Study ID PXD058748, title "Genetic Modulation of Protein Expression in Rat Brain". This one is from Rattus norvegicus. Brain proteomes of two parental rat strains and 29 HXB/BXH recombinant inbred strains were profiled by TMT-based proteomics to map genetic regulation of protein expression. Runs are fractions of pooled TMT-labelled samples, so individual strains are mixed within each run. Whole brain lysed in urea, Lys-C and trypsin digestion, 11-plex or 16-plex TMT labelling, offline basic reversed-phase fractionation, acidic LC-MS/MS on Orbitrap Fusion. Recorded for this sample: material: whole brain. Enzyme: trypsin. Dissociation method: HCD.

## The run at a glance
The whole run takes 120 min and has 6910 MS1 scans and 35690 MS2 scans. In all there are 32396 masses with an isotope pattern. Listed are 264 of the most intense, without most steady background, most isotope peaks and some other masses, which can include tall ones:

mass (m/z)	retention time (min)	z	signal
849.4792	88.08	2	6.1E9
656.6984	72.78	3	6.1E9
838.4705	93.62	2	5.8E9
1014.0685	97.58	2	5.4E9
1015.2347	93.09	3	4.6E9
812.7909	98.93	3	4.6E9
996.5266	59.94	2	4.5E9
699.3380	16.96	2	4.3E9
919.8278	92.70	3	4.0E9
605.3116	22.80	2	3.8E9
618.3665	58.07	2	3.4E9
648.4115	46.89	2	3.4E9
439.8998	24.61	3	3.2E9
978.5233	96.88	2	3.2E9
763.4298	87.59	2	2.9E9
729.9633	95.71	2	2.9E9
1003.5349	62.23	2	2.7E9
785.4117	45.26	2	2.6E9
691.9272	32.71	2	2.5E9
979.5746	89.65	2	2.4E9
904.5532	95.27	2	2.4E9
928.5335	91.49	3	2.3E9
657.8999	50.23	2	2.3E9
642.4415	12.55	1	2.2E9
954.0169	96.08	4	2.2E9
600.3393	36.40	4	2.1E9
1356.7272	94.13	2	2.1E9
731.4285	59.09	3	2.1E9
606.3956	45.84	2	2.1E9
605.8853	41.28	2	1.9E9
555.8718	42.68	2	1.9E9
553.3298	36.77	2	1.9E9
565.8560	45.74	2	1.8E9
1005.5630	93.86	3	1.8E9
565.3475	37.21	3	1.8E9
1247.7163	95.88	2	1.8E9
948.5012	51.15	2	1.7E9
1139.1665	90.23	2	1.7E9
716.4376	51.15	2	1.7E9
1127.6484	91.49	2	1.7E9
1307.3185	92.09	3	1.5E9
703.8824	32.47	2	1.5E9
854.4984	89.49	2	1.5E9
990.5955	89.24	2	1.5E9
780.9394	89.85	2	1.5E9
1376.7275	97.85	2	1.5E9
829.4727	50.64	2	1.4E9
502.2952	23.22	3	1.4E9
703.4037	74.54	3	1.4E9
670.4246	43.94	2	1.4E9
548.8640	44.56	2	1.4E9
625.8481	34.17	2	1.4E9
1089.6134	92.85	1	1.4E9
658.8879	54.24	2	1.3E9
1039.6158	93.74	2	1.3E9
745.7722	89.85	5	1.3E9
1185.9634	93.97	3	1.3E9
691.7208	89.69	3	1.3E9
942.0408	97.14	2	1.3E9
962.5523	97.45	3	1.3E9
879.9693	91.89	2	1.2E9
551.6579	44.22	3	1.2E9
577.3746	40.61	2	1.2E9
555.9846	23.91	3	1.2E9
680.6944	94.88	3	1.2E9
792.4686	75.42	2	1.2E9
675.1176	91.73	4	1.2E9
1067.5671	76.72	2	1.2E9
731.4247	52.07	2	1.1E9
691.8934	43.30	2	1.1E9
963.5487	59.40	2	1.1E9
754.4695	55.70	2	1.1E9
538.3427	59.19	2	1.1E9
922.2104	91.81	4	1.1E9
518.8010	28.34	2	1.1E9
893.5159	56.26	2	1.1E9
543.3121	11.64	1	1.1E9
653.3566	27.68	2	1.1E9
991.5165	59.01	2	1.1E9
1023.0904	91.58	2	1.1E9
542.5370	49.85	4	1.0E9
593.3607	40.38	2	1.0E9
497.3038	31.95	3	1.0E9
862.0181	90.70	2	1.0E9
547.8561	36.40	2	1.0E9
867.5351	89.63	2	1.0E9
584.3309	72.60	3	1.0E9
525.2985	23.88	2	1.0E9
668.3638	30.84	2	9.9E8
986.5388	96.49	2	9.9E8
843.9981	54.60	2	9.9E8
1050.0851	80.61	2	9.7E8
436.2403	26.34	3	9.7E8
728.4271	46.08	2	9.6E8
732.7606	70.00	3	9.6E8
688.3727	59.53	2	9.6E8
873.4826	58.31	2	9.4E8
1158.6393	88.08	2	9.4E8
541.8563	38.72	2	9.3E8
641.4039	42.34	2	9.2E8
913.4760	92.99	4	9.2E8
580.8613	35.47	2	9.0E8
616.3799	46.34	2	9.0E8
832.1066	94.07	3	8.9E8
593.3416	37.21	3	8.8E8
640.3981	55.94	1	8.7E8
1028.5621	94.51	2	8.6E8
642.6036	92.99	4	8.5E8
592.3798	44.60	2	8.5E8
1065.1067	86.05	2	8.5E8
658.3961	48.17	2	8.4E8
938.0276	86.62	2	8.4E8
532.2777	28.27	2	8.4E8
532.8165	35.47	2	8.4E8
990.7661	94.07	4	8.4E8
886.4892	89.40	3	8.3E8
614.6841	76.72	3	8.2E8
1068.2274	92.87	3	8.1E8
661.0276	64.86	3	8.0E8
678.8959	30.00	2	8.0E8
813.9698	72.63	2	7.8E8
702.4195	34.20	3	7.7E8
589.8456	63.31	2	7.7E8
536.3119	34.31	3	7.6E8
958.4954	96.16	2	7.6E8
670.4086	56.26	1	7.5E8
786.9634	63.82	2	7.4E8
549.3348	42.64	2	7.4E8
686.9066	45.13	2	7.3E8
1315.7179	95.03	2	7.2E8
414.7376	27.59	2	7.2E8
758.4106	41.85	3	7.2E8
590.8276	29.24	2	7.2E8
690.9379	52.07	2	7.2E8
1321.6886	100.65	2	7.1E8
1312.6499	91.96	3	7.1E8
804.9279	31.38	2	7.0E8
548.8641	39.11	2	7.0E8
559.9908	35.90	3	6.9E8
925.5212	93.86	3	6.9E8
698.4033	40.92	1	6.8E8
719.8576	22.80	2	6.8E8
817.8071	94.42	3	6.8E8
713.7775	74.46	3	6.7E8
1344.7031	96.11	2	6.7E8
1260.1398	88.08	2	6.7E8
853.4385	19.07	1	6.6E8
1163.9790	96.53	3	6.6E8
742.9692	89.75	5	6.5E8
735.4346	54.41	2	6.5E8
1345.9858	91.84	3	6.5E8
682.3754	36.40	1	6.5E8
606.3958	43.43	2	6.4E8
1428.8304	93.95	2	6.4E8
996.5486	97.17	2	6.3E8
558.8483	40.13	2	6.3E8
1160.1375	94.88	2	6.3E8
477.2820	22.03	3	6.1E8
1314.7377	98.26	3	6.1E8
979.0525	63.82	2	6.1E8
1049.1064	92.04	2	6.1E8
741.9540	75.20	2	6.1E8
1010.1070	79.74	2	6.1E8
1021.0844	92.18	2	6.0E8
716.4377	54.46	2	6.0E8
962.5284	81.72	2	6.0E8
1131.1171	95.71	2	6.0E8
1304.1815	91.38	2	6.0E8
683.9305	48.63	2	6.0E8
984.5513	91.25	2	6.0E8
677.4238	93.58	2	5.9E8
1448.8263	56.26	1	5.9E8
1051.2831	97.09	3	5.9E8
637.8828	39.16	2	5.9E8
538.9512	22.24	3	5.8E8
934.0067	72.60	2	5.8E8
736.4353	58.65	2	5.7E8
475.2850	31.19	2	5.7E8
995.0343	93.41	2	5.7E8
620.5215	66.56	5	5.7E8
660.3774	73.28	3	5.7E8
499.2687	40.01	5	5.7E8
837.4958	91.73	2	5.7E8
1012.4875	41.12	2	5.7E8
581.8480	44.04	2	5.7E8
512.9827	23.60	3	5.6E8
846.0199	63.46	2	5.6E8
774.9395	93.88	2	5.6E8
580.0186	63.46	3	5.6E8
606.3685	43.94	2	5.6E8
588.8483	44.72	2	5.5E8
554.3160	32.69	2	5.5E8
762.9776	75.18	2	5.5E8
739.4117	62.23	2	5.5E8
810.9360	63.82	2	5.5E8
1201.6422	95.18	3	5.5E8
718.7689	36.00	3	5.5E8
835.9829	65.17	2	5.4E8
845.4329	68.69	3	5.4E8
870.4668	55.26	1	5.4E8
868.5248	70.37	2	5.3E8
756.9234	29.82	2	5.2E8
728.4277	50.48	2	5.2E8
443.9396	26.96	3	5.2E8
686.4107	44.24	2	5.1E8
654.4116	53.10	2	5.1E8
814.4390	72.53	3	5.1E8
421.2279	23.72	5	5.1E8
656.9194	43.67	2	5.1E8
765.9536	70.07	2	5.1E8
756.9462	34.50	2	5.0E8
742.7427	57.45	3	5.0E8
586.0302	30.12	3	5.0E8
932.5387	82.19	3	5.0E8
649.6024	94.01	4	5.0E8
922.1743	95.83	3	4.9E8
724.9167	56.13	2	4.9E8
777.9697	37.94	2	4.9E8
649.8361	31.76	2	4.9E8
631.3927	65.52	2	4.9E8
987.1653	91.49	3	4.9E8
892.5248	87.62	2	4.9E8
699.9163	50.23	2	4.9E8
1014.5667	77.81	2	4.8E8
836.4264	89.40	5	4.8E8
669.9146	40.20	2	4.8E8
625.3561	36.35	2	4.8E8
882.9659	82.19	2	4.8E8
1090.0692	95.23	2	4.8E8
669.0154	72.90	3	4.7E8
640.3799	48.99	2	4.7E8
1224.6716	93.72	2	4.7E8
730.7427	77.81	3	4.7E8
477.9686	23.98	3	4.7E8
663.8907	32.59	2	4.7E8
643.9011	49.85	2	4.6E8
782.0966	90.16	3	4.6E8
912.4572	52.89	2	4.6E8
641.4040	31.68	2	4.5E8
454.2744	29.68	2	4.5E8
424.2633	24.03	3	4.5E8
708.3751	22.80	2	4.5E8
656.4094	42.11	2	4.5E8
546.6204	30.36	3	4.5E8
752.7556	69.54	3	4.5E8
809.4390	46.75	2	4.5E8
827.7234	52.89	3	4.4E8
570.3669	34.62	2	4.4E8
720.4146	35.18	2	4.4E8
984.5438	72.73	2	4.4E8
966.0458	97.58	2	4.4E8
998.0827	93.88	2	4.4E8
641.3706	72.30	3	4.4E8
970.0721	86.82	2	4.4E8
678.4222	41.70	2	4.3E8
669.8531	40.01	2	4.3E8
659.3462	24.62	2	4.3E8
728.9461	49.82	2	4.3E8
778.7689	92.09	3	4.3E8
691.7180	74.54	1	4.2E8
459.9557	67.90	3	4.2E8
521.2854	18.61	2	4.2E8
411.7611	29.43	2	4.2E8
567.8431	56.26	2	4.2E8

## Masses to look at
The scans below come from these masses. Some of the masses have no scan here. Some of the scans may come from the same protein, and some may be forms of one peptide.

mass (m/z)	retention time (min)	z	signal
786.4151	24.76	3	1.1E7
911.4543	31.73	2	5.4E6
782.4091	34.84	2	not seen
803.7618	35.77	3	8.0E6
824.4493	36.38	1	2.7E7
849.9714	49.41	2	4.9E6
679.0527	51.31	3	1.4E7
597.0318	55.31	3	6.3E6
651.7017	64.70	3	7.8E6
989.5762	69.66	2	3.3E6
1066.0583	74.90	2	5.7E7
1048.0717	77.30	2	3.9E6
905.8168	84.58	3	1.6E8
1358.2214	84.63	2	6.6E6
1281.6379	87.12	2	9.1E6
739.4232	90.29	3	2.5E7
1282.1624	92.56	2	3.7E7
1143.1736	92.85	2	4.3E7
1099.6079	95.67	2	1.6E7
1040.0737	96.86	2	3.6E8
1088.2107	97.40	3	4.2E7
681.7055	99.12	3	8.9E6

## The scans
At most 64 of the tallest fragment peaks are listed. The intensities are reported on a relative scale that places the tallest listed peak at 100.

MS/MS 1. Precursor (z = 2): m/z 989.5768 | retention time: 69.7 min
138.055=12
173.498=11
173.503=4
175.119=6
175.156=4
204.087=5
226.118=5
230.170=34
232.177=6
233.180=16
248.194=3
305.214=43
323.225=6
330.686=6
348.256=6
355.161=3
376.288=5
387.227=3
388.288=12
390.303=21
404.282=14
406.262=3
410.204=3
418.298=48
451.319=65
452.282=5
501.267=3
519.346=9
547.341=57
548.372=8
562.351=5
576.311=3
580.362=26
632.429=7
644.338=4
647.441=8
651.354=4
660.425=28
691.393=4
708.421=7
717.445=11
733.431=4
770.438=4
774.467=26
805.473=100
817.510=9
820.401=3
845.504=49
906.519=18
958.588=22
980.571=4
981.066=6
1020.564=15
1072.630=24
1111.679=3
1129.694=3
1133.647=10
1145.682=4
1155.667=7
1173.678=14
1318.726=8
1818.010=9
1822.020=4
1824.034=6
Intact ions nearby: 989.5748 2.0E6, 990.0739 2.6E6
Peptide: [TMTpro]-LELGGALNTPQEK[TMTpro]
Reliability: confident, 99%
Close rivals: none
Identified fragments: 226.12 -> internal-PQ, 305.21 -> cleaved tag, 355.16 -> internal-PQE, 390.30 -> a1, 418.30 -> b1, 451.32 -> y1, 519.35 -> a2, 547.34 -> b2, 562.35 -> y2-18, 580.36 -> y2, 632.43 -> a3, 651.35 -> y10-17(2+), 660.43 -> b3, 691.39 -> y3-17, 708.42 -> y3, 717.45 -> b4, 774.47 -> b5, 805.47 -> y4, 817.51 -> a6, 845.50 -> b6, 906.52 -> y5, 958.59 -> b7, 980.57 -> prec-18(2+), 981.07 -> prec-17(2+), 1020.56 -> y6, 1072.63 -> b8, 1133.65 -> y7, 1145.68 -> a9, 1155.67 -> b9-18, 1173.68 -> b9, 1318.73 -> y10

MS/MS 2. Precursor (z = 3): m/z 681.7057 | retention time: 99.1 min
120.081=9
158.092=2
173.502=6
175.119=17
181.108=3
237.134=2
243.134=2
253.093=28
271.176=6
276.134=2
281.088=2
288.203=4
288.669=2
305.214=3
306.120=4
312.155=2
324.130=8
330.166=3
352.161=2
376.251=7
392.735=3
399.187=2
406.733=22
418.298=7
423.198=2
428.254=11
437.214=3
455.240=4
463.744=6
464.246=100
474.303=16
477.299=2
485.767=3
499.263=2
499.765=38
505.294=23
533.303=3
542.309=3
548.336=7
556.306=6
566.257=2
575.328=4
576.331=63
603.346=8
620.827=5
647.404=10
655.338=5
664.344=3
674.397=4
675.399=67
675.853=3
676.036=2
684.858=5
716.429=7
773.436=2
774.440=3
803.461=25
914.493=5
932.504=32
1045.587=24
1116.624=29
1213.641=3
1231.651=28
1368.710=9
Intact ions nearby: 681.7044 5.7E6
Peptide: [TMTpro]-AEAVHDALESLESVLR
Reliability: confident, 99%
Close rivals: none
Identified fragments: 158.09 -> y1-17, 175.12 -> y1, 237.13 -> internal-VH, 243.13 -> internal-LE, 253.09 -> internal-HD, 271.18 -> y2-17, 288.20 -> y2, 305.21 -> cleaved tag, 312.16 -> internal-LES-18, 324.13 -> internal-HDA, 330.17 -> internal-LES, 352.16 -> internal-VHD, 376.25 -> b1, 406.73 -> b5(2+), 423.20 -> internal-AVHD, 437.21 -> internal-EAVH, 455.24 -> b6-18(2+), 464.25 -> b6(2+), 474.30 -> y4, 477.30 -> a2, 499.77 -> b7(2+), 505.29 -> b2, 548.34 -> a3, 556.31 -> b8(2+), 576.33 -> b3, 603.35 -> y5, 620.83 -> b9(2+), 647.40 -> a4, 655.34 -> b10-18(2+), 664.34 -> b10(2+), 675.40 -> b4, 675.85 -> y12-18(2+), 676.04 -> prec-17(3+), 684.86 -> y12(2+), 716.43 -> y6, 803.46 -> y7, 914.49 -> y8-18, 932.50 -> y8, 1045.59 -> y9, 1116.62 -> y10, 1213.64 -> y11-18, 1231.65 -> y11, 1368.71 -> y12

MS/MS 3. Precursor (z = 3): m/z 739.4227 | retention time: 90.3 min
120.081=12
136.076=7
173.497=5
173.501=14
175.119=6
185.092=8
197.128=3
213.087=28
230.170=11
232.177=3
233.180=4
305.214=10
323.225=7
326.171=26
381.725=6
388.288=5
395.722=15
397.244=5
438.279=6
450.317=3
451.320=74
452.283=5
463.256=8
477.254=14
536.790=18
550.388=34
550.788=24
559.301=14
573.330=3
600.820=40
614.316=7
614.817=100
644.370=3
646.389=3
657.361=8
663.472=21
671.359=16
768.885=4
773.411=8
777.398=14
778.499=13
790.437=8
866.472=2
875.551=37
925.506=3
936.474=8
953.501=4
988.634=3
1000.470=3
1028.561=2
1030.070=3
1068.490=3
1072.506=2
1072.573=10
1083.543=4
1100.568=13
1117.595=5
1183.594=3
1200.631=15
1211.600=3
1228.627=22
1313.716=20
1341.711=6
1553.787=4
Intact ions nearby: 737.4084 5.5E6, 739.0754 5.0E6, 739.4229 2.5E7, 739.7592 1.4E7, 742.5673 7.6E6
Peptide: [TMTpro]-REAEYFQLPDLVK[TMTpro]
Reliability: confident, 99%
Close rivals: none
Identified fragments: 120.08 -> imm F, 136.08 -> imm Y, 185.09 -> internal-PD-28, 213.09 -> internal-PD, 305.21 -> cleaved tag, 326.17 -> internal-LPD, 395.72 -> b4(2+), 438.28 -> y5(2+), 451.32 -> y1, 477.25 -> b5(2+), 550.39 -> y2, 550.79 -> b6(2+), 573.33 -> b2-17, 614.82 -> b7(2+), 644.37 -> b3-17, 663.47 -> y3, 671.36 -> b8(2+), 768.89 -> b10-17(2+), 773.41 -> b4-17, 777.40 -> b10(2+), 778.50 -> y4, 790.44 -> b4, 875.55 -> y5, 925.51 -> a5, 936.47 -> b5-17, 953.50 -> b5, 988.63 -> y6, 1072.57 -> a6, 1083.54 -> b6-17, 1100.57 -> b6, 1200.63 -> a7, 1211.60 -> b7-17, 1228.63 -> b7, 1313.72 -> a8, 1341.71 -> b8, 1553.79 -> b10

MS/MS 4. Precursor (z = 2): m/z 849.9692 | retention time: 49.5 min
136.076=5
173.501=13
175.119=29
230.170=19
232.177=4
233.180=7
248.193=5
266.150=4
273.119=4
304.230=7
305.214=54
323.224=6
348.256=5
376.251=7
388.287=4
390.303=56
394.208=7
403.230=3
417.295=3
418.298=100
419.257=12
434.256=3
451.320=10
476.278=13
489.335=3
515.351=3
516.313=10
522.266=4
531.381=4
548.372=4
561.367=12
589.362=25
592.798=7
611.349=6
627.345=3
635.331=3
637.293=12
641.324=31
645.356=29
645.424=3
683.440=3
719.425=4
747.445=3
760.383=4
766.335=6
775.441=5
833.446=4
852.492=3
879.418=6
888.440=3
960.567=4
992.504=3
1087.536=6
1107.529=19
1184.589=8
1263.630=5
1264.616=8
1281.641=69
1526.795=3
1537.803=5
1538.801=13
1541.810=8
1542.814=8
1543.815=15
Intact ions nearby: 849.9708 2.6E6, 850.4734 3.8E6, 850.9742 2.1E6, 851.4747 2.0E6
Peptide: [TMTpro]-LPPAQQDEIIDR
Reliability: confident, 99%
Close rivals: none
Identified fragments: 175.12 -> y1, 266.15 -> internal-PPA, 273.12 -> y2-17, 305.21 -> cleaved tag, 390.30 -> a1, 394.21 -> internal-PPAQ, 403.23 -> y3, 418.30 -> b1, 515.35 -> b2, 516.31 -> y4, 522.27 -> internal-PPAQQ, 592.80 -> y10(2+), 627.35 -> y5-18, 637.29 -> internal-PPAQQD, 641.32 -> y11(2+), 645.36 -> y5, 683.44 -> b4, 760.38 -> y6, 888.44 -> y7, 1087.54 -> y9, 1184.59 -> y10, 1263.63 -> y11-18, 1264.62 -> y11-17, 1281.64 -> y11

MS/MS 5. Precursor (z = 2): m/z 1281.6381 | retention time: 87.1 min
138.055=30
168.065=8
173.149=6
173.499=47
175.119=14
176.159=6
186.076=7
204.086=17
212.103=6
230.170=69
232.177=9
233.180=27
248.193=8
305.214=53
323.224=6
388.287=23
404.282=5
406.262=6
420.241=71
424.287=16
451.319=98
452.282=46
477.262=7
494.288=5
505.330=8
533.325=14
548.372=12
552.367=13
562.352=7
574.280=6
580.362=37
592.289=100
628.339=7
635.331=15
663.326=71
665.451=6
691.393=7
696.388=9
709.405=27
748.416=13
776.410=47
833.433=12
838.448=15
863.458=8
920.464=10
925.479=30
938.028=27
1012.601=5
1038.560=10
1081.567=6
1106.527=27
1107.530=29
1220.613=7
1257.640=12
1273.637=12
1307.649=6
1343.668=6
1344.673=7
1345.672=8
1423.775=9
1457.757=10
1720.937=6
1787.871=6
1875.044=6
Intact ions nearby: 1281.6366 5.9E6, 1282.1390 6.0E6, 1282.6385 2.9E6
Peptide: [TMTpro]-DGDAIGSADLSSMLSEEEK[TMTpro]
Reliability: confident, 99%
Close rivals: none
Identified fragments: 305.21 -> cleaved tag, 420.24 -> b1, 451.32 -> y1, 477.26 -> b2, 562.35 -> y2-18, 574.28 -> b3-18, 580.36 -> y2, 592.29 -> b3, 635.33 -> a4, 663.33 -> b4, 691.39 -> y3-18, 709.41 -> y3, 748.42 -> a5, 776.41 -> b5, 833.43 -> b6, 838.45 -> y4, 920.46 -> b7, 925.48 -> y5, 1038.56 -> y6, 1106.53 -> b9, 1107.53 -> b9 M+1, 1343.67 -> y9, 1344.67 -> y9 M+1, 1345.67 -> y9 M+2

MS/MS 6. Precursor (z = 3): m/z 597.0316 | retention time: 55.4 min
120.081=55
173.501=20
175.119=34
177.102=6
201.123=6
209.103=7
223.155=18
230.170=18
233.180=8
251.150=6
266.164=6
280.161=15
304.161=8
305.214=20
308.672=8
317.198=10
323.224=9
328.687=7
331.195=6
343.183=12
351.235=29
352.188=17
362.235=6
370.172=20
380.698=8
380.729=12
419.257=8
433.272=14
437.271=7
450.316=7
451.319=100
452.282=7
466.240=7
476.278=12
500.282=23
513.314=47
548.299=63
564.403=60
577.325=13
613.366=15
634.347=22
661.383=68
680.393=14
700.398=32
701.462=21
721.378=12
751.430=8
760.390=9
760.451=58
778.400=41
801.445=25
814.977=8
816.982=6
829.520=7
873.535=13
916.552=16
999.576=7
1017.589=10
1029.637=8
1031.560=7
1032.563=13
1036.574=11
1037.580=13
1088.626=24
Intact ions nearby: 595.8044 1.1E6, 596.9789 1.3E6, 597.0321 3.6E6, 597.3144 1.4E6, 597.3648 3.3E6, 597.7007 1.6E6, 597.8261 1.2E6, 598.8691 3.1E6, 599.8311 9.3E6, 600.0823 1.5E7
Peptide: [TMTpro]-QDIVLSGAHIK[TMTpro]
Reliability: confident, 99%
Close rivals: none
Identified fragments: 201.12 -> internal-LS, 209.10 -> internal-AH, 223.16 -> internal-HI-28, 251.15 -> internal-HI, 305.21 -> cleaved tag, 351.24 -> y3(2+), 433.27 -> b1, 451.32 -> y1, 548.30 -> b2, 564.40 -> y2, 661.38 -> b3, 701.46 -> y3, 760.45 -> b4, 829.52 -> y5, 873.54 -> b5, 916.55 -> y6, 999.58 -> b7-18, 1017.59 -> b7, 1029.64 -> y7, 1088.63 -> b8

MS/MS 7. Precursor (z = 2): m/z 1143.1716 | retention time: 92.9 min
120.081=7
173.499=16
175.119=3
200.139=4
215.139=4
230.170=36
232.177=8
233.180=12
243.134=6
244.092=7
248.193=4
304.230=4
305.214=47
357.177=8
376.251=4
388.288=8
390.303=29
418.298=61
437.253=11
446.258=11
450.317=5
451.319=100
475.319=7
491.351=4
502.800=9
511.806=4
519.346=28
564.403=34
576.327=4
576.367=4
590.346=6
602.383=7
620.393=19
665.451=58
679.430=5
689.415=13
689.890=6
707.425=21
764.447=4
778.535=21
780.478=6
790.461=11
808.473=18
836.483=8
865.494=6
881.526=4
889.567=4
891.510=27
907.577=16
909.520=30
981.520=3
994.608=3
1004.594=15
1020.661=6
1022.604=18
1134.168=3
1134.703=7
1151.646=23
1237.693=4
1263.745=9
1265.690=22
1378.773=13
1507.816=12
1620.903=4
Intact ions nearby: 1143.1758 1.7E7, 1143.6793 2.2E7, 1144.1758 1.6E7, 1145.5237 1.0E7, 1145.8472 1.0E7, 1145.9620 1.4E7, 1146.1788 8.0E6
Peptide: [TMTpro]-LTTSTTIENIEITIK[TMTpro]
Reliability: confident, 99%
Close rivals: none
Identified fragments: 215.14 -> internal-TI, 243.13 -> internal-IE, 244.09 -> internal-EN, 305.21 -> cleaved tag, 357.18 -> internal-IEN, 390.30 -> a1, 418.30 -> b1, 451.32 -> y1, 491.35 -> a2, 519.35 -> b2, 564.40 -> y2, 602.38 -> b3-18, 620.39 -> b3, 665.45 -> y3, 679.43 -> a4, 689.42 -> b4-18, 707.43 -> b4, 778.54 -> y4, 780.48 -> a5, 790.46 -> b5-18, 808.47 -> b5, 881.53 -> a6, 889.57 -> y5-18, 891.51 -> b6-18, 907.58 -> y5, 909.52 -> b6, 994.61 -> a7, 1004.59 -> b7-18, 1020.66 -> y6, 1022.60 -> b7, 1134.17 -> prec-18(2+), 1134.70 -> y7, 1151.65 -> b8, 1237.69 -> a9, 1263.75 -> y8, 1265.69 -> b9, 1378.77 -> b10, 1507.82 -> b11, 1620.90 -> b12

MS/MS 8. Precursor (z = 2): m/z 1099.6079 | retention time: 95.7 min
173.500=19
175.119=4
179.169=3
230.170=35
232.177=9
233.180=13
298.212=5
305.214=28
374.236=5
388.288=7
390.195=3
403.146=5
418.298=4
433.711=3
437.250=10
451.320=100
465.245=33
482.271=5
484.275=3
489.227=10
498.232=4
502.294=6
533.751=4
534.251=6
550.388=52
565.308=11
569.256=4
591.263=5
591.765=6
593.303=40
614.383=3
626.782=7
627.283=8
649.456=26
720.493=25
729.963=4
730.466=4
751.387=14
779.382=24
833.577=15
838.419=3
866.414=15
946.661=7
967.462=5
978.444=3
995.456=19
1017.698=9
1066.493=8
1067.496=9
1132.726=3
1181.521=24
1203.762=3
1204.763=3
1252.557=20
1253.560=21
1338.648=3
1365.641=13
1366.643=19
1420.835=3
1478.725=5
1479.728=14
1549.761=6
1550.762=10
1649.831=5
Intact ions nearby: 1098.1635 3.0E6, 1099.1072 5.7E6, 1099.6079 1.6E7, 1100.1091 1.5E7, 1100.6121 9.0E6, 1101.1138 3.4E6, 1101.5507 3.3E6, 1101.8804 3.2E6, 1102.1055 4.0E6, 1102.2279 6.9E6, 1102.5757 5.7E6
Peptide: [TMTpro]-C[Carbamidomethyl]QWSEADALLAVVK[TMTpro]
Reliability: confident, 99%
Close rivals: none
Identified fragments: 298.21 -> internal-ALL, 305.21 -> cleaved tag, 403.15 -> internal-SEAD, 437.25 -> a1, 451.32 -> y1, 465.25 -> b1, 550.39 -> y2, 565.31 -> a2, 593.30 -> b2, 649.46 -> y3, 720.49 -> y4, 751.39 -> a3, 779.38 -> b3, 833.58 -> y5, 838.42 -> a4, 866.41 -> b4, 946.66 -> y6, 967.46 -> a5, 995.46 -> b5, 1017.70 -> y7, 1066.49 -> b6, 1067.50 -> b6 M+1, 1132.73 -> y8, 1181.52 -> b7, 1203.76 -> y9, 1204.76 -> y9 M+1, 1252.56 -> b8, 1253.56 -> b8 M+1, 1365.64 -> b9, 1366.64 -> b9 M+1, 1478.73 -> b10, 1549.76 -> b11, 1550.76 -> b11 M+1

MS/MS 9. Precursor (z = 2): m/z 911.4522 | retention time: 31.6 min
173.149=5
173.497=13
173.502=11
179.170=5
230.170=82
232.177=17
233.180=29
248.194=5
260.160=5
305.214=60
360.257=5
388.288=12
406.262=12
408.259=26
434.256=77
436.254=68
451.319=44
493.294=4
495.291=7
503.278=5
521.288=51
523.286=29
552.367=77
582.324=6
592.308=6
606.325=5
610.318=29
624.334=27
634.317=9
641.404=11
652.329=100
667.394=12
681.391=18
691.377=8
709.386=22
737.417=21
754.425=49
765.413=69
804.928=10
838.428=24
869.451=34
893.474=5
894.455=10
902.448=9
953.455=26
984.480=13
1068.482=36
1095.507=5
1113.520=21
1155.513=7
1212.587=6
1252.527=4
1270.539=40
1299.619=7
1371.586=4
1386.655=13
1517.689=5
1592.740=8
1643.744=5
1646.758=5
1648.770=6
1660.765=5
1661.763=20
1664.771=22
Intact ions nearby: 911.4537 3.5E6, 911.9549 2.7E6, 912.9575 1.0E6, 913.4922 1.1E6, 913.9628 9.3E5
Peptide: [TMTpro]-MSSVEDDSDTK[TMTpro]
Reliability: confident, 99%
Close rivals: none
Identified fragments: 305.21 -> cleaved tag, 408.26 -> a1, 436.25 -> b1, 451.32 -> y1, 495.29 -> a2, 523.29 -> b2, 552.37 -> y2, 582.32 -> a3, 592.31 -> b3-18, 610.32 -> b3, 667.39 -> y3, 681.39 -> a4, 691.38 -> b4-18, 709.39 -> b4, 754.43 -> y4, 838.43 -> b5, 869.45 -> y5, 902.45 -> prec-18(2+), 953.46 -> b6, 984.48 -> y6, 1068.48 -> b7, 1095.51 -> y7-18, 1113.52 -> y7, 1155.51 -> b8, 1212.59 -> y8, 1252.53 -> b9-18, 1270.54 -> b9, 1299.62 -> y9, 1371.59 -> b10, 1386.66 -> y10

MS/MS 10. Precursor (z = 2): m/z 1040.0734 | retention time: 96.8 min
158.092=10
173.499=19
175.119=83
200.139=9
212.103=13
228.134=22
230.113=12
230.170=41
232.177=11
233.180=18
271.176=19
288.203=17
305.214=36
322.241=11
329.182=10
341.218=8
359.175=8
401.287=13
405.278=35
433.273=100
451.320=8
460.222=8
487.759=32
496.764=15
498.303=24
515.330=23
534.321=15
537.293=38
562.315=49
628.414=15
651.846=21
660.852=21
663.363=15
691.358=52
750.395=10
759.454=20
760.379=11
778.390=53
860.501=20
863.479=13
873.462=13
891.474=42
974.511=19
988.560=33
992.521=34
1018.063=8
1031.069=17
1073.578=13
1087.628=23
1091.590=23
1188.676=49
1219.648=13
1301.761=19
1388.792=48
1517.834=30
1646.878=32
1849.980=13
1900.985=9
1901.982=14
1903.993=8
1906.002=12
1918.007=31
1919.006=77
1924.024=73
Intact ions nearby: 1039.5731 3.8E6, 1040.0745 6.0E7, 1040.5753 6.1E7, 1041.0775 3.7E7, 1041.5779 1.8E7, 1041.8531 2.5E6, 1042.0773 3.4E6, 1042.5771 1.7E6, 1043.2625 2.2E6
Peptide: [TMTpro]-QEESITVQTMINILR
Reliability: confident, 99%
Close rivals: none
Identified fragments: 158.09 -> y1-17, 175.12 -> y1, 200.14 -> internal-VQ-28, 212.10 -> internal-QT-18, 228.13 -> internal-VQ, 230.11 -> internal-QT, 271.18 -> y2-17, 288.20 -> y2, 305.21 -> cleaved tag, 329.18 -> internal-TVQ, 341.22 -> internal-INI, 359.18 -> internal-MIN, 401.29 -> y3, 405.28 -> a1, 433.27 -> b1, 460.22 -> internal-VQTM, 498.30 -> y4-17, 515.33 -> y4, 534.32 -> a2, 562.32 -> b2, 628.41 -> y5, 663.36 -> a3, 691.36 -> b3, 750.40 -> a4, 759.45 -> y6, 760.38 -> b4-18, 778.39 -> b4, 860.50 -> y7, 863.48 -> a5, 873.46 -> b5-18, 891.47 -> b5, 974.51 -> b6-18, 988.56 -> y8, 992.52 -> b6, 1031.07 -> prec-18(2+), 1073.58 -> b7-18, 1087.63 -> y9, 1091.59 -> b7, 1188.68 -> y10, 1219.65 -> b8, 1301.76 -> y11, 1388.79 -> y12, 1517.83 -> y13, 1646.88 -> y14

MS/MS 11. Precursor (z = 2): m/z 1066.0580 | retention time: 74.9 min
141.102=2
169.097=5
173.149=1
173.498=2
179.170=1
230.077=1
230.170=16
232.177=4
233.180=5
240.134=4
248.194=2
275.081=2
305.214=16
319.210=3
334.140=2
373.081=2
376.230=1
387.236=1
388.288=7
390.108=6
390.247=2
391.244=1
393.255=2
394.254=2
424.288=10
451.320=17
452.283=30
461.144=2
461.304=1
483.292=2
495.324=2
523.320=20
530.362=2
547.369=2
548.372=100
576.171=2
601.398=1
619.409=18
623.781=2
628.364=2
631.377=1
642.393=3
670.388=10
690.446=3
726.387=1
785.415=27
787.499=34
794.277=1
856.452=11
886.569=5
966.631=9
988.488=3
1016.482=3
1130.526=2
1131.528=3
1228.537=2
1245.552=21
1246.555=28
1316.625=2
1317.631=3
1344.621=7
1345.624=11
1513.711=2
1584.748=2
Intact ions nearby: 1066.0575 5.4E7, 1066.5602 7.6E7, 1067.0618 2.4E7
Peptide: [TMTpro]-FAFDAC[Carbamidomethyl]NDVPAAPK[TMTpro]
Reliability: confident, 99%
Close rivals: none
Identified fragments: 141.10 -> internal-PA-28, 169.10 -> internal-PA, 230.08 -> internal-ND, 240.13 -> internal-PAA, 275.08 -> internal-C[Carbamidomethyl]N, 305.21 -> cleaved tag, 334.14 -> internal-AFD, 390.11 -> internal-C[Carbamidomethyl]ND, 424.29 -> a1, 451.32 -> y1, 452.28 -> b1, 461.14 -> internal-DAC[Carbamidomethyl]N, 495.32 -> a2, 523.32 -> b2, 530.36 -> y2-18, 548.37 -> y2, 601.40 -> y3-18, 619.41 -> y3, 642.39 -> a3, 670.39 -> b3, 690.45 -> y4, 785.42 -> b4, 787.50 -> y5, 856.45 -> b5, 886.57 -> y6, 988.49 -> a6, 1016.48 -> b6, 1130.53 -> b7, 1131.53 -> b7 M+1, 1245.55 -> b8, 1246.56 -> b8 M+1, 1316.63 -> a9, 1317.63 -> a9 M+1, 1344.62 -> b9, 1345.62 -> b9 M+1

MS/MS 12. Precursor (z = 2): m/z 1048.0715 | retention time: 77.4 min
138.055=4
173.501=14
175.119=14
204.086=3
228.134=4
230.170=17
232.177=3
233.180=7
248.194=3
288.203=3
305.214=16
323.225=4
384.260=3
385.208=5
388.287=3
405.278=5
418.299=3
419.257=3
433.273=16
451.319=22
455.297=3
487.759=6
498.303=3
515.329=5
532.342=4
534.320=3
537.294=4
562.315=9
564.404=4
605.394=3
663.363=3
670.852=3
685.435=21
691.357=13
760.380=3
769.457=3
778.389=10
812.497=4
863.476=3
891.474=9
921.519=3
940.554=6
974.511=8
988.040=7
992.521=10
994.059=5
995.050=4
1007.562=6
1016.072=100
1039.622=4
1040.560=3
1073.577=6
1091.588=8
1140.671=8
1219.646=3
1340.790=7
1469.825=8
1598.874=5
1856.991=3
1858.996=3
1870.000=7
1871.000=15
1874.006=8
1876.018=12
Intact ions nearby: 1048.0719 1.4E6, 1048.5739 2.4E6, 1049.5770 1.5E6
Relative to scan 10, this peptide measures about 16.00 Da heavier. Shared peaks include scan 10's b4, b5, b6, b7, b8, y1, y2 and y4.
Peptide: [TMTpro]-QEESITVQTM[Oxidation]INILR
Reliability: confident, 99%
Close rivals: none
Identified fragments: 175.12 -> y1, 288.20 -> y2, 305.21 -> cleaved tag, 384.26 -> y3-17, 405.28 -> a1, 433.27 -> b1, 498.30 -> y4-17, 515.33 -> y4, 534.32 -> a2, 562.32 -> b2, 663.36 -> a3, 691.36 -> b3, 760.38 -> b4-18, 778.39 -> b4, 812.50 -> y7-64, 863.48 -> a5, 891.47 -> b5, 940.55 -> y8-64, 974.51 -> b6-18, 992.52 -> b6, 1016.07 -> prec-64(2+), 1039.62 -> y9-64, 1073.58 -> b7-18, 1091.59 -> b7, 1140.67 -> y10-64, 1219.65 -> b8, 1340.79 -> y12-64, 1469.83 -> y13-64, 1598.87 -> y14-64

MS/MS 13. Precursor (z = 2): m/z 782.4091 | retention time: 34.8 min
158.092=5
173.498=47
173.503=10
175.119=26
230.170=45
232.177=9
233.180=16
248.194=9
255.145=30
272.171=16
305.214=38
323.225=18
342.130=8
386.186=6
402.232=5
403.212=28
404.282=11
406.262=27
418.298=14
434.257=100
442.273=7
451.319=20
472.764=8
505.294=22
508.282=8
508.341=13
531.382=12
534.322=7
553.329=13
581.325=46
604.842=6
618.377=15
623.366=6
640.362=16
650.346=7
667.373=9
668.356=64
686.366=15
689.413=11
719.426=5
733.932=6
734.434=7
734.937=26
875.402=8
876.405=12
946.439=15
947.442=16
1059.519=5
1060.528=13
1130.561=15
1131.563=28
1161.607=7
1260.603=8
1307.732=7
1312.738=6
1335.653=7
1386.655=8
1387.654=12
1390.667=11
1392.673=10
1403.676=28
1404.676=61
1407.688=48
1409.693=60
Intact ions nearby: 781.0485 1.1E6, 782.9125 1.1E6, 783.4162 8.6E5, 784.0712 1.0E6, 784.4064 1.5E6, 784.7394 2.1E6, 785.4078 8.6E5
Peptide: [TMTpro]-EALAGGGTAEMPR
Reliability: confident, 99%
Close rivals: none
Identified fragments: 158.09 -> y1-17, 175.12 -> y1, 255.15 -> y2-17, 272.17 -> y2, 305.21 -> cleaved tag, 386.19 -> y3-17, 403.21 -> y3, 406.26 -> a1, 434.26 -> b1, 505.29 -> b2, 618.38 -> b3, 689.41 -> b4, 875.40 -> y9, 946.44 -> y10, 947.44 -> y10 M+1, 1059.52 -> y11, 1130.56 -> y12, 1161.61 -> b10

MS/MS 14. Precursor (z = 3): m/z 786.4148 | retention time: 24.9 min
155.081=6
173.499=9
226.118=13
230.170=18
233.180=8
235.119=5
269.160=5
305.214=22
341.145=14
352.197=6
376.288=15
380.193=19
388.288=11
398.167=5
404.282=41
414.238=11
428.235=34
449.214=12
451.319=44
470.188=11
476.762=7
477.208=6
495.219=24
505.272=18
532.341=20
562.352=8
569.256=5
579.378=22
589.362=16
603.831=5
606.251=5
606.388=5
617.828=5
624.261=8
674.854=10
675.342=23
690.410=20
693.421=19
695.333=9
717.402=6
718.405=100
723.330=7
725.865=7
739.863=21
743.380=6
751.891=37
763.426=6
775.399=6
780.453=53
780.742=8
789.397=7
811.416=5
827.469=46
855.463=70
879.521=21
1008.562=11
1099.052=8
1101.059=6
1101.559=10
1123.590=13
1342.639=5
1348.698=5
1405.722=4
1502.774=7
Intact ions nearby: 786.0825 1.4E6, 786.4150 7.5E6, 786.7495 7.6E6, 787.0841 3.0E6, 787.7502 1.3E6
Peptide: [TMTpro]-VQGEHPGPQDEVSNQK[TMTpro]
Reliability: confident, 99%
Close rivals: none
Identified fragments: 155.08 -> internal-PG, 226.12 -> internal-PQ, 235.12 -> internal-HP, 305.21 -> cleaved tag, 341.15 -> internal-PQD, 376.29 -> a1, 380.19 -> internal-PGPQ, 398.17 -> internal-GPQD, 404.28 -> b1, 428.24 -> b5(2+), 451.32 -> y1, 470.19 -> internal-PQDE, 476.76 -> b6(2+), 495.22 -> internal-PGPQD, 505.27 -> b7(2+), 532.34 -> b2, 562.35 -> y2-17, 569.26 -> internal-PQDEV, 579.38 -> y2, 589.36 -> b3, 617.83 -> b9(2+), 624.26 -> internal-PGPQDE, 674.85 -> y9(2+), 675.34 -> b10(2+), 690.41 -> a4, 693.42 -> y3, 718.41 -> b4, 739.86 -> b11(2+), 743.38 -> y11-17(2+), 751.89 -> y11(2+), 763.43 -> y4-17, 780.45 -> y4, 780.74 -> prec-17(3+), 789.40 -> b12(2+), 811.42 -> y12-18(2+), 827.47 -> a5, 855.46 -> b5, 879.52 -> y5, 1008.56 -> y6, 1123.59 -> y7, 1348.70 -> y9, 1405.72 -> y10, 1502.77 -> y11

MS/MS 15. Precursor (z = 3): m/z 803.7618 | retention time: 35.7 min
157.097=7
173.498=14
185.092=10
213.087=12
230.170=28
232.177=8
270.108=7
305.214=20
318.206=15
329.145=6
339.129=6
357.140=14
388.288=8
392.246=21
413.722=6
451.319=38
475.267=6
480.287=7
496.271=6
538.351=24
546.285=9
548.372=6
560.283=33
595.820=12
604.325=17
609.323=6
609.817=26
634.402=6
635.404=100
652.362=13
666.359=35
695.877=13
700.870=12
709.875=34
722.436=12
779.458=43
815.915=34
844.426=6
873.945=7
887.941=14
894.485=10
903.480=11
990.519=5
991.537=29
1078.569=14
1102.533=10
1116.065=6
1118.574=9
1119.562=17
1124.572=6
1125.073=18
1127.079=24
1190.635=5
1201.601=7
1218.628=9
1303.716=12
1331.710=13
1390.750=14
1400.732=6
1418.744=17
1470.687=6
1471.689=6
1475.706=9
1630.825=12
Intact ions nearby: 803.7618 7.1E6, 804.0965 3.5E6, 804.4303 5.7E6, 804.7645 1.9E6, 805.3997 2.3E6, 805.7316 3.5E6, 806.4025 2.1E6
Peptide: [TMTpro]-SPDRTEEVLSPDGSPSK[TMTpro]
Reliability: confident, 99%
Close rivals: none
Identified fragments: 157.10 -> internal-SP-28, 185.09 -> internal-SP, 213.09 -> internal-PD, 270.11 -> internal-PDG, 305.21 -> cleaved tag, 318.21 -> y3(2+), 329.15 -> internal-GSPS, 357.14 -> internal-SPDG, 392.25 -> b1, 451.32 -> y1, 496.27 -> y7(2+), 538.35 -> y2, 560.28 -> b7(2+), 604.33 -> b3, 609.82 -> b8(2+), 635.40 -> y3, 666.36 -> b9(2+), 700.87 -> b10-18(2+), 709.88 -> b10(2+), 722.44 -> y4, 779.46 -> y5, 815.92 -> b12(2+), 844.43 -> b13(2+), 887.94 -> b14(2+), 894.49 -> y6, 903.48 -> y14(2+), 990.52 -> b6, 991.54 -> y7, 1078.57 -> y8, 1102.53 -> b7-17, 1119.56 -> b7, 1190.64 -> a8, 1201.60 -> b8-17, 1218.63 -> b8, 1303.72 -> a9, 1331.71 -> b9, 1390.75 -> a10, 1400.73 -> b10-18, 1418.74 -> b10, 1630.83 -> b12

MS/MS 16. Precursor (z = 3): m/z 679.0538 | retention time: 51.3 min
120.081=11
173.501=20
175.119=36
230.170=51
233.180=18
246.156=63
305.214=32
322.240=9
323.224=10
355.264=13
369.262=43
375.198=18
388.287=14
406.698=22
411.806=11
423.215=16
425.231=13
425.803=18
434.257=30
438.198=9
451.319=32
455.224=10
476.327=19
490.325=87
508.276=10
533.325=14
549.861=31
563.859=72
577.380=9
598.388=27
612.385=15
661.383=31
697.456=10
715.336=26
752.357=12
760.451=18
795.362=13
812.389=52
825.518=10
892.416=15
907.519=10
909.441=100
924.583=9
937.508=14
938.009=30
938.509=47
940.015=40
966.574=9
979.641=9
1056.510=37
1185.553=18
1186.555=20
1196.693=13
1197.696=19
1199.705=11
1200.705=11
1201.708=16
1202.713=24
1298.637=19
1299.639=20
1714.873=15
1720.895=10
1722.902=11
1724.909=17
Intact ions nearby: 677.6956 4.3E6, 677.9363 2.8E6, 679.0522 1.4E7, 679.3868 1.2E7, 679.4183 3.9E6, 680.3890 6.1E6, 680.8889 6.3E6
Peptide: [TMTpro]-K[TMTpro]IEFPPPNEEAR
Reliability: confident, 99%
Close rivals: none
Identified fragments: 120.08 -> imm F, 175.12 -> y1, 246.16 -> y2, 305.21 -> cleaved tag, 369.26 -> b1(2+), 375.20 -> y3, 406.70 -> y7(2+), 425.80 -> b2(2+), 438.20 -> internal-PPNE, 455.22 -> y8(2+), 490.33 -> b3(2+), 563.86 -> b4(2+), 612.39 -> b5(2+), 715.34 -> y6, 795.36 -> y7-17, 812.39 -> y7, 892.42 -> y8-17, 909.44 -> y8, 979.64 -> b3, 1056.51 -> y9, 1185.55 -> y10, 1186.56 -> y10 M+1, 1298.64 -> y11, 1299.64 -> y11 M+1

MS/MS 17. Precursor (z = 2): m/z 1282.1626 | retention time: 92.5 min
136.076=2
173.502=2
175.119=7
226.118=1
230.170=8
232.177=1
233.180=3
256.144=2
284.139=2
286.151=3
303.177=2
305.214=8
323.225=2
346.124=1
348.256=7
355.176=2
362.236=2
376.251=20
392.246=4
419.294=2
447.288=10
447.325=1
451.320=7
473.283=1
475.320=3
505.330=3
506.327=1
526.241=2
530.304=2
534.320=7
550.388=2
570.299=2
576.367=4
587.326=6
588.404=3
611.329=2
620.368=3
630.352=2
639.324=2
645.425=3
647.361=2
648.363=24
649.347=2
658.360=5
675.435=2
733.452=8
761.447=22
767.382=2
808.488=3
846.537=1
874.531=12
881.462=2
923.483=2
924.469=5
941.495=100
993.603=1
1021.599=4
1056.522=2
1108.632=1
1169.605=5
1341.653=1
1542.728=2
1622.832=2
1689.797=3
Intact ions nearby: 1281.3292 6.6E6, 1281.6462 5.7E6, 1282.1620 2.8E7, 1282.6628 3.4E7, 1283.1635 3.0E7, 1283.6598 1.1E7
Peptide: [TMTpro]-AASNIIFSNGDLDPWAGGGIQR
Reliability: confident, 99%
Close rivals: none
Identified fragments: 175.12 -> y1, 256.14 -> internal-PW-28, 284.14 -> internal-PW, 286.15 -> y2-17, 303.18 -> y2, 305.21 -> cleaved tag, 348.26 -> a1, 355.18 -> internal-PWA, 376.25 -> b1, 419.29 -> a2, 447.29 -> b2, 473.28 -> y4, 506.33 -> a3, 526.24 -> internal-PWAGGG, 530.30 -> y5, 534.32 -> b3, 570.30 -> y6-17, 587.33 -> y6, 620.37 -> a4, 630.35 -> b4-18, 648.36 -> b4, 658.36 -> y7, 733.45 -> a5, 761.45 -> b5, 846.54 -> a6, 874.53 -> b6, 924.47 -> y9-17, 941.50 -> y9, 993.60 -> a7, 1021.60 -> b7, 1056.52 -> y10, 1108.63 -> b8, 1169.61 -> y11, 1341.65 -> y13, 1542.73 -> y15, 1622.83 -> b13, 1689.80 -> y16

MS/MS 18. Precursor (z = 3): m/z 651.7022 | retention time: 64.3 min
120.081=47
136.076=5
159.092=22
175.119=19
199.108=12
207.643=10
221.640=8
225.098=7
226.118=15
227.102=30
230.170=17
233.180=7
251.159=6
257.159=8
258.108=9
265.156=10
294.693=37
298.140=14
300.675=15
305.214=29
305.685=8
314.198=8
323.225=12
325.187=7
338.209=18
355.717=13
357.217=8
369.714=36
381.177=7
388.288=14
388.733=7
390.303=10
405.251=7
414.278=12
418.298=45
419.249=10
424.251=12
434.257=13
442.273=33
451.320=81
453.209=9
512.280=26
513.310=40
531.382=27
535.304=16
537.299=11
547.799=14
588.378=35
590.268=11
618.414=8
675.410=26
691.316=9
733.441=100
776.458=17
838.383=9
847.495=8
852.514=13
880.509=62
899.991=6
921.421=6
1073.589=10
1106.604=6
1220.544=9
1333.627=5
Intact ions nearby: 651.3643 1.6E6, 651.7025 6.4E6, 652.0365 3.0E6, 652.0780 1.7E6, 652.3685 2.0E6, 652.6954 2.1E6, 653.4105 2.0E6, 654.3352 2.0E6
Peptide: [TMTpro]-LISDFPEATSHK[TMTpro]
Reliability: confident, 99%
Close rivals: none
Identified fragments: 120.08 -> imm F, 199.11 -> internal-PE-28, 225.10 -> internal-SH, 227.10 -> internal-PE, 294.69 -> y2(2+), 298.14 -> internal-PEA, 305.21 -> cleaved tag, 338.21 -> y3(2+), 388.73 -> y4(2+), 390.30 -> a1, 418.30 -> b1, 424.25 -> y5(2+), 451.32 -> y1, 531.38 -> b2, 537.30 -> y7(2+), 588.38 -> y2, 618.41 -> b3, 675.41 -> y3, 733.44 -> b4, 776.46 -> y4, 847.50 -> y5, 852.51 -> a5, 880.51 -> b5, 1073.59 -> y7, 1106.60 -> b7

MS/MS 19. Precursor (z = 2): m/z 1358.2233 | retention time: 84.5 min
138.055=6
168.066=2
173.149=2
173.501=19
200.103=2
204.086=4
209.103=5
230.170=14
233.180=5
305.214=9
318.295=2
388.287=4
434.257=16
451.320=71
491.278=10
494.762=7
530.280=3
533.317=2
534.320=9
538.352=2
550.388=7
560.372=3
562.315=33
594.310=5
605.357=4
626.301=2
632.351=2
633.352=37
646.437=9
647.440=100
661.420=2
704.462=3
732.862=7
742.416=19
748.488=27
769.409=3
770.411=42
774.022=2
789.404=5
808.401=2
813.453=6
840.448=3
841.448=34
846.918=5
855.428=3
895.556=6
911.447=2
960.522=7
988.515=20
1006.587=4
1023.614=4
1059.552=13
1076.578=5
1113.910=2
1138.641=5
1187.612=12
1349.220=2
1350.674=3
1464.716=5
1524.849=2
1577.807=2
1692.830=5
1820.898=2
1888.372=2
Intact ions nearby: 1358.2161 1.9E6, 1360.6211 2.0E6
Peptide: [TMTpro]-EGAAHAFAQYNLDQFTPVK[TMTpro]
Reliability: confident, 99%
Close rivals: none
Identified fragments: 200.10 -> internal-AQ, 209.10 -> internal-AH, 305.21 -> cleaved tag, 434.26 -> b1, 451.32 -> y1, 491.28 -> b2, 534.32 -> a3, 550.39 -> y2, 562.32 -> b3, 594.31 -> b9(2+), 605.36 -> a4, 633.35 -> b4, 647.44 -> y3, 732.86 -> b11(2+), 742.42 -> a5, 748.49 -> y4, 770.41 -> b5, 789.40 -> b12(2+), 813.45 -> a6, 841.45 -> b6, 846.92 -> b13(2+), 895.56 -> y5, 960.52 -> a7, 988.52 -> b7, 1006.59 -> y6-17, 1023.61 -> y6, 1059.55 -> b8, 1138.64 -> y7, 1187.61 -> b9, 1349.22 -> prec-18(2+), 1350.67 -> b10, 1464.72 -> b11, 1577.81 -> b12, 1692.83 -> b13, 1820.90 -> b14

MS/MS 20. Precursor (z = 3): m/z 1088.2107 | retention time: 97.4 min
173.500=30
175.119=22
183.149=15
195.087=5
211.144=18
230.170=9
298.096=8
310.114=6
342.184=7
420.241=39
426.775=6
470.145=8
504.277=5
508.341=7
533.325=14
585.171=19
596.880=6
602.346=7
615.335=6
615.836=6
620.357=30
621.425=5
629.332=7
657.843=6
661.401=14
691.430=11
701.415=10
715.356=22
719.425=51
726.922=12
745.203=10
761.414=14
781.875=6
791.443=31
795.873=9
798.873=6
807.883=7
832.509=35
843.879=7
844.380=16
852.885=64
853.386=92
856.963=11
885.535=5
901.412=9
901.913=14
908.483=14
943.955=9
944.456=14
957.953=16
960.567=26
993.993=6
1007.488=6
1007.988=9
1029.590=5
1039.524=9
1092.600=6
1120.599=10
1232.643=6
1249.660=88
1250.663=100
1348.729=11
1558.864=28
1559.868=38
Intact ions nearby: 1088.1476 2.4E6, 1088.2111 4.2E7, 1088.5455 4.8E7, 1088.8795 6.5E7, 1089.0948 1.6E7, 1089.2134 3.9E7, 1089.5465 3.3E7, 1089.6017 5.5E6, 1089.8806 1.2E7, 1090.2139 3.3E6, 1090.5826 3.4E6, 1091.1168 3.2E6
Peptide: [TMTpro]-DISVLQC[Carbamidomethyl]HGDC[Carbamidomethyl]DPLVPLMFGSLTVER
Reliability: confident, 99%
Close rivals: none
Identified fragments: 175.12 -> y1, 183.15 -> internal-PL-28, 195.09 -> internal-HG, 211.14 -> internal-PL, 298.10 -> internal-C[Carbamidomethyl]H, 310.11 -> internal-HGD, 342.18 -> internal-PLM, 420.24 -> b1, 470.15 -> internal-C[Carbamidomethyl]HGD, 504.28 -> y4, 533.33 -> b2, 602.35 -> b3-18, 620.36 -> b3, 629.33 -> b8(2+), 657.84 -> b9(2+), 691.43 -> a4, 701.42 -> b4-18, 715.36 -> b10(2+), 719.43 -> b4, 761.41 -> y7, 832.51 -> b5, 843.88 -> b12-18(2+), 844.38 -> b12-17(2+), 852.89 -> b12(2+), 853.39 -> b12(2+) M+1, 901.41 -> b13(2+), 901.91 -> b13(2+) M+1, 908.48 -> y8, 957.95 -> b14(2+), 960.57 -> b6, 1007.49 -> b15(2+), 1007.99 -> b15(2+) M+1, 1039.52 -> y9, 1092.60 -> a7, 1120.60 -> b7, 1232.64 -> y11-17, 1249.66 -> y11, 1250.66 -> y11 M+1, 1348.73 -> y12, 1558.86 -> y14, 1559.87 -> y14 M+1

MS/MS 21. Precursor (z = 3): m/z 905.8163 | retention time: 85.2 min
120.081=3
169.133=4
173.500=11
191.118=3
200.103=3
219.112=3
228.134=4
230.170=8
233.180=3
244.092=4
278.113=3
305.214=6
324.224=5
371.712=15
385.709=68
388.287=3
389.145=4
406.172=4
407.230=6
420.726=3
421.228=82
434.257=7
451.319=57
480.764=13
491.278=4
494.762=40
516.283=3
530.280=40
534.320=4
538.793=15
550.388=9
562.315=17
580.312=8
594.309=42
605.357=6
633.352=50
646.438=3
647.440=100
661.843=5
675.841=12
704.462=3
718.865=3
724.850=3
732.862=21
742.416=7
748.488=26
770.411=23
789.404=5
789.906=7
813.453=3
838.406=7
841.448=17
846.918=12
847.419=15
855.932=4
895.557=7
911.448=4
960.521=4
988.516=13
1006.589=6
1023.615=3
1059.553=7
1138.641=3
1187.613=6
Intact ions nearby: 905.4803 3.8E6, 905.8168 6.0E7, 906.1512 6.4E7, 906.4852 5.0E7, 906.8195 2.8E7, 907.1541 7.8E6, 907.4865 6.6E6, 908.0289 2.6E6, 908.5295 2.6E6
The same neutral mass as scan 19, at another charge. Recurring here: that scan's b13(2+), y1, y2, y3, y4, y5, y6 and y7.
Peptide: [TMTpro]-EGAAHAFAQYNLDQFTPVK[TMTpro]
Reliability: confident, 99%
Close rivals: none
Identified fragments: 120.08 -> imm F, 191.12 -> internal-AF-28, 200.10 -> internal-AQ, 219.11 -> internal-AF, 228.13 -> internal-NL, 244.09 -> internal-DQ, 278.11 -> internal-YN, 305.21 -> cleaved tag, 324.22 -> y3(2+), 385.71 -> b5(2+), 406.17 -> internal-QYN, 421.23 -> b6(2+), 434.26 -> b1, 451.32 -> y1, 491.28 -> b2, 494.76 -> b7(2+), 530.28 -> b8(2+), 534.32 -> a3, 550.39 -> y2, 562.32 -> b3, 594.31 -> b9(2+), 605.36 -> a4, 633.35 -> b4, 647.44 -> y3, 675.84 -> b10(2+), 732.86 -> b11(2+), 742.42 -> a5, 748.49 -> y4, 770.41 -> b5, 789.40 -> b12(2+), 789.91 -> b12(2+) M+1, 813.45 -> a6, 838.41 -> b13-17(2+), 841.45 -> b6, 846.92 -> b13(2+), 847.42 -> b13(2+) M+1, 895.56 -> y5, 960.52 -> a7, 988.52 -> b7, 1006.59 -> y6-17, 1023.62 -> y6, 1059.55 -> b8, 1138.64 -> y7, 1187.61 -> b9

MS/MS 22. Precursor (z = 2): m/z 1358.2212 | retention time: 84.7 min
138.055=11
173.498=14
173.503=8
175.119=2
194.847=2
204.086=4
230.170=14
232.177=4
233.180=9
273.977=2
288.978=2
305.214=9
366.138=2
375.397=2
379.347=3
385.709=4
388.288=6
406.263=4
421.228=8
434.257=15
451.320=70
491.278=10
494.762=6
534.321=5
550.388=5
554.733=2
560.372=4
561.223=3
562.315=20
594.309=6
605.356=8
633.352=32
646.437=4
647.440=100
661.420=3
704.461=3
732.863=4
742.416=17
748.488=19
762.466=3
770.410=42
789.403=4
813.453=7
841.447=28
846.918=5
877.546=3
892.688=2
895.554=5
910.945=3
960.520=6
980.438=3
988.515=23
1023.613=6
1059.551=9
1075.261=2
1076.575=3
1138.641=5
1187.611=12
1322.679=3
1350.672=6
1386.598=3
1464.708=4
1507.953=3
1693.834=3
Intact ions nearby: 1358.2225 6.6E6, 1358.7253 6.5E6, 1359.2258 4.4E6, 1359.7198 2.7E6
Same neutral mass as scan 21, in a different charge state and at about the same time. Recurring here: scan 21's b13(2+), y1, y2, y3, y4, y5, y6 and y7.
Peptide: [TMTpro]-EGAAHAFAQYNLDQFTPVK[TMTpro]
Reliability: confident, 99%
Close rivals: none
Identified fragments: 305.21 -> cleaved tag, 406.26 -> a1, 434.26 -> b1, 451.32 -> y1, 491.28 -> b2, 534.32 -> a3, 550.39 -> y2, 562.32 -> b3, 594.31 -> b9(2+), 605.36 -> a4, 633.35 -> b4, 647.44 -> y3, 732.86 -> b11(2+), 742.42 -> a5, 748.49 -> y4, 770.41 -> b5, 789.40 -> b12(2+), 813.45 -> a6, 841.45 -> b6, 846.92 -> b13(2+), 877.55 -> y5-18, 895.55 -> y5, 910.95 -> b14(2+), 960.52 -> a7, 988.52 -> b7, 1023.61 -> y6, 1059.55 -> b8, 1138.64 -> y7, 1187.61 -> b9, 1322.68 -> a10, 1350.67 -> b10, 1464.71 -> b11

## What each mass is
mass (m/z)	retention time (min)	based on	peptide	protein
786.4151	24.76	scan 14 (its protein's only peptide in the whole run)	[TMTpro]-VQGEHPGPQDEVSNQK[TMTpro]	Gsdme (rests on one peptide)
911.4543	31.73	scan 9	[TMTpro]-MSSVEDDSDTK[TMTpro]	Safb
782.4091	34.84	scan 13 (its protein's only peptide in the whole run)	[TMTpro]-EALAGGGTAEMPR	Ampd3 (rests on one peptide)
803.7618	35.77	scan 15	[TMTpro]-SPDRTEEVLSPDGSPSK[TMTpro]	Add3
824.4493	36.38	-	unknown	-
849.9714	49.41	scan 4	[TMTpro]-LPPAQQDEIIDR	C19h1orf198
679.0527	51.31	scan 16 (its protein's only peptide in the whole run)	[TMTpro]-K[TMTpro]IEFPPPNEEAR	Psmc5 (rests on one peptide)
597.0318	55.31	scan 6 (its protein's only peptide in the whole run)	[TMTpro]-QDIVLSGAHIK[TMTpro]	Kif1b (rests on one peptide)
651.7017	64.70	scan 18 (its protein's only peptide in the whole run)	[TMTpro]-LISDFPEATSHK[TMTpro]	Kng1 (rests on one peptide)
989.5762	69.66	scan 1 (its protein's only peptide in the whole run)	[TMTpro]-LELGGALNTPQEK[TMTpro]	Bbs7 (rests on one peptide)
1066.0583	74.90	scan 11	[TMTpro]-FAFDAC[Carbamidomethyl]NDVPAAPK[TMTpro]	Safb
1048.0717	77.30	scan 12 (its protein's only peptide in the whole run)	[TMTpro]-QEESITVQTM[Oxidation]INILR	Scrn1 (rests on one peptide)
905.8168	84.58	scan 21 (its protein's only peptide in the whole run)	[TMTpro]-EGAAHAFAQYNLDQFTPVK[TMTpro]	Capza2 (rests on one peptide)
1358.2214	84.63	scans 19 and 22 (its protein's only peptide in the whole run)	[TMTpro]-EGAAHAFAQYNLDQFTPVK[TMTpro]	Capza2 (rests on one peptide)
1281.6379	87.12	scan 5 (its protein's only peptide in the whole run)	[TMTpro]-DGDAIGSADLSSMLSEEEK[TMTpro]	Tpd52l1 (rests on one peptide)
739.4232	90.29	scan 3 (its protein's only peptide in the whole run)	[TMTpro]-REAEYFQLPDLVK[TMTpro]	Kctd16 (rests on one peptide)
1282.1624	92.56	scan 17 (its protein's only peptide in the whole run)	[TMTpro]-AASNIIFSNGDLDPWAGGGIQR	Dpp7 (rests on one peptide)
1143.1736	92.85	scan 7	[TMTpro]-LTTSTTIENIEITIK[TMTpro]	Add3
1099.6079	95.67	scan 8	[TMTpro]-C[Carbamidomethyl]QWSEADALLAVVK[TMTpro]	Safb
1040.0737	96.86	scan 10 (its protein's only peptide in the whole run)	[TMTpro]-QEESITVQTMINILR	Scrn1 (rests on one peptide)
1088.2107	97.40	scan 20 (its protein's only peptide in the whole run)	[TMTpro]-DISVLQC[Carbamidomethyl]HGDC[Carbamidomethyl]DPLVPLMFGSLTVER	Lypla1 (rests on one peptide)
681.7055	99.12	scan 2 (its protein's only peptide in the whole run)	[TMTpro]-AEAVHDALESLESVLR	Utrn (rests on one peptide)

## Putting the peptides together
- Scans 7 and 15: 2 peptides of Gamma-adducin (Add3, Q62847). These scans cover residues 648-679 of its 705 residues.
- Scans 8, 9 and 11: 3 peptides of Scaffold attachment factor B1 (Safb, O88453). These scans cover residues 303-316, 379-392 and 404-414 of its 931 residues.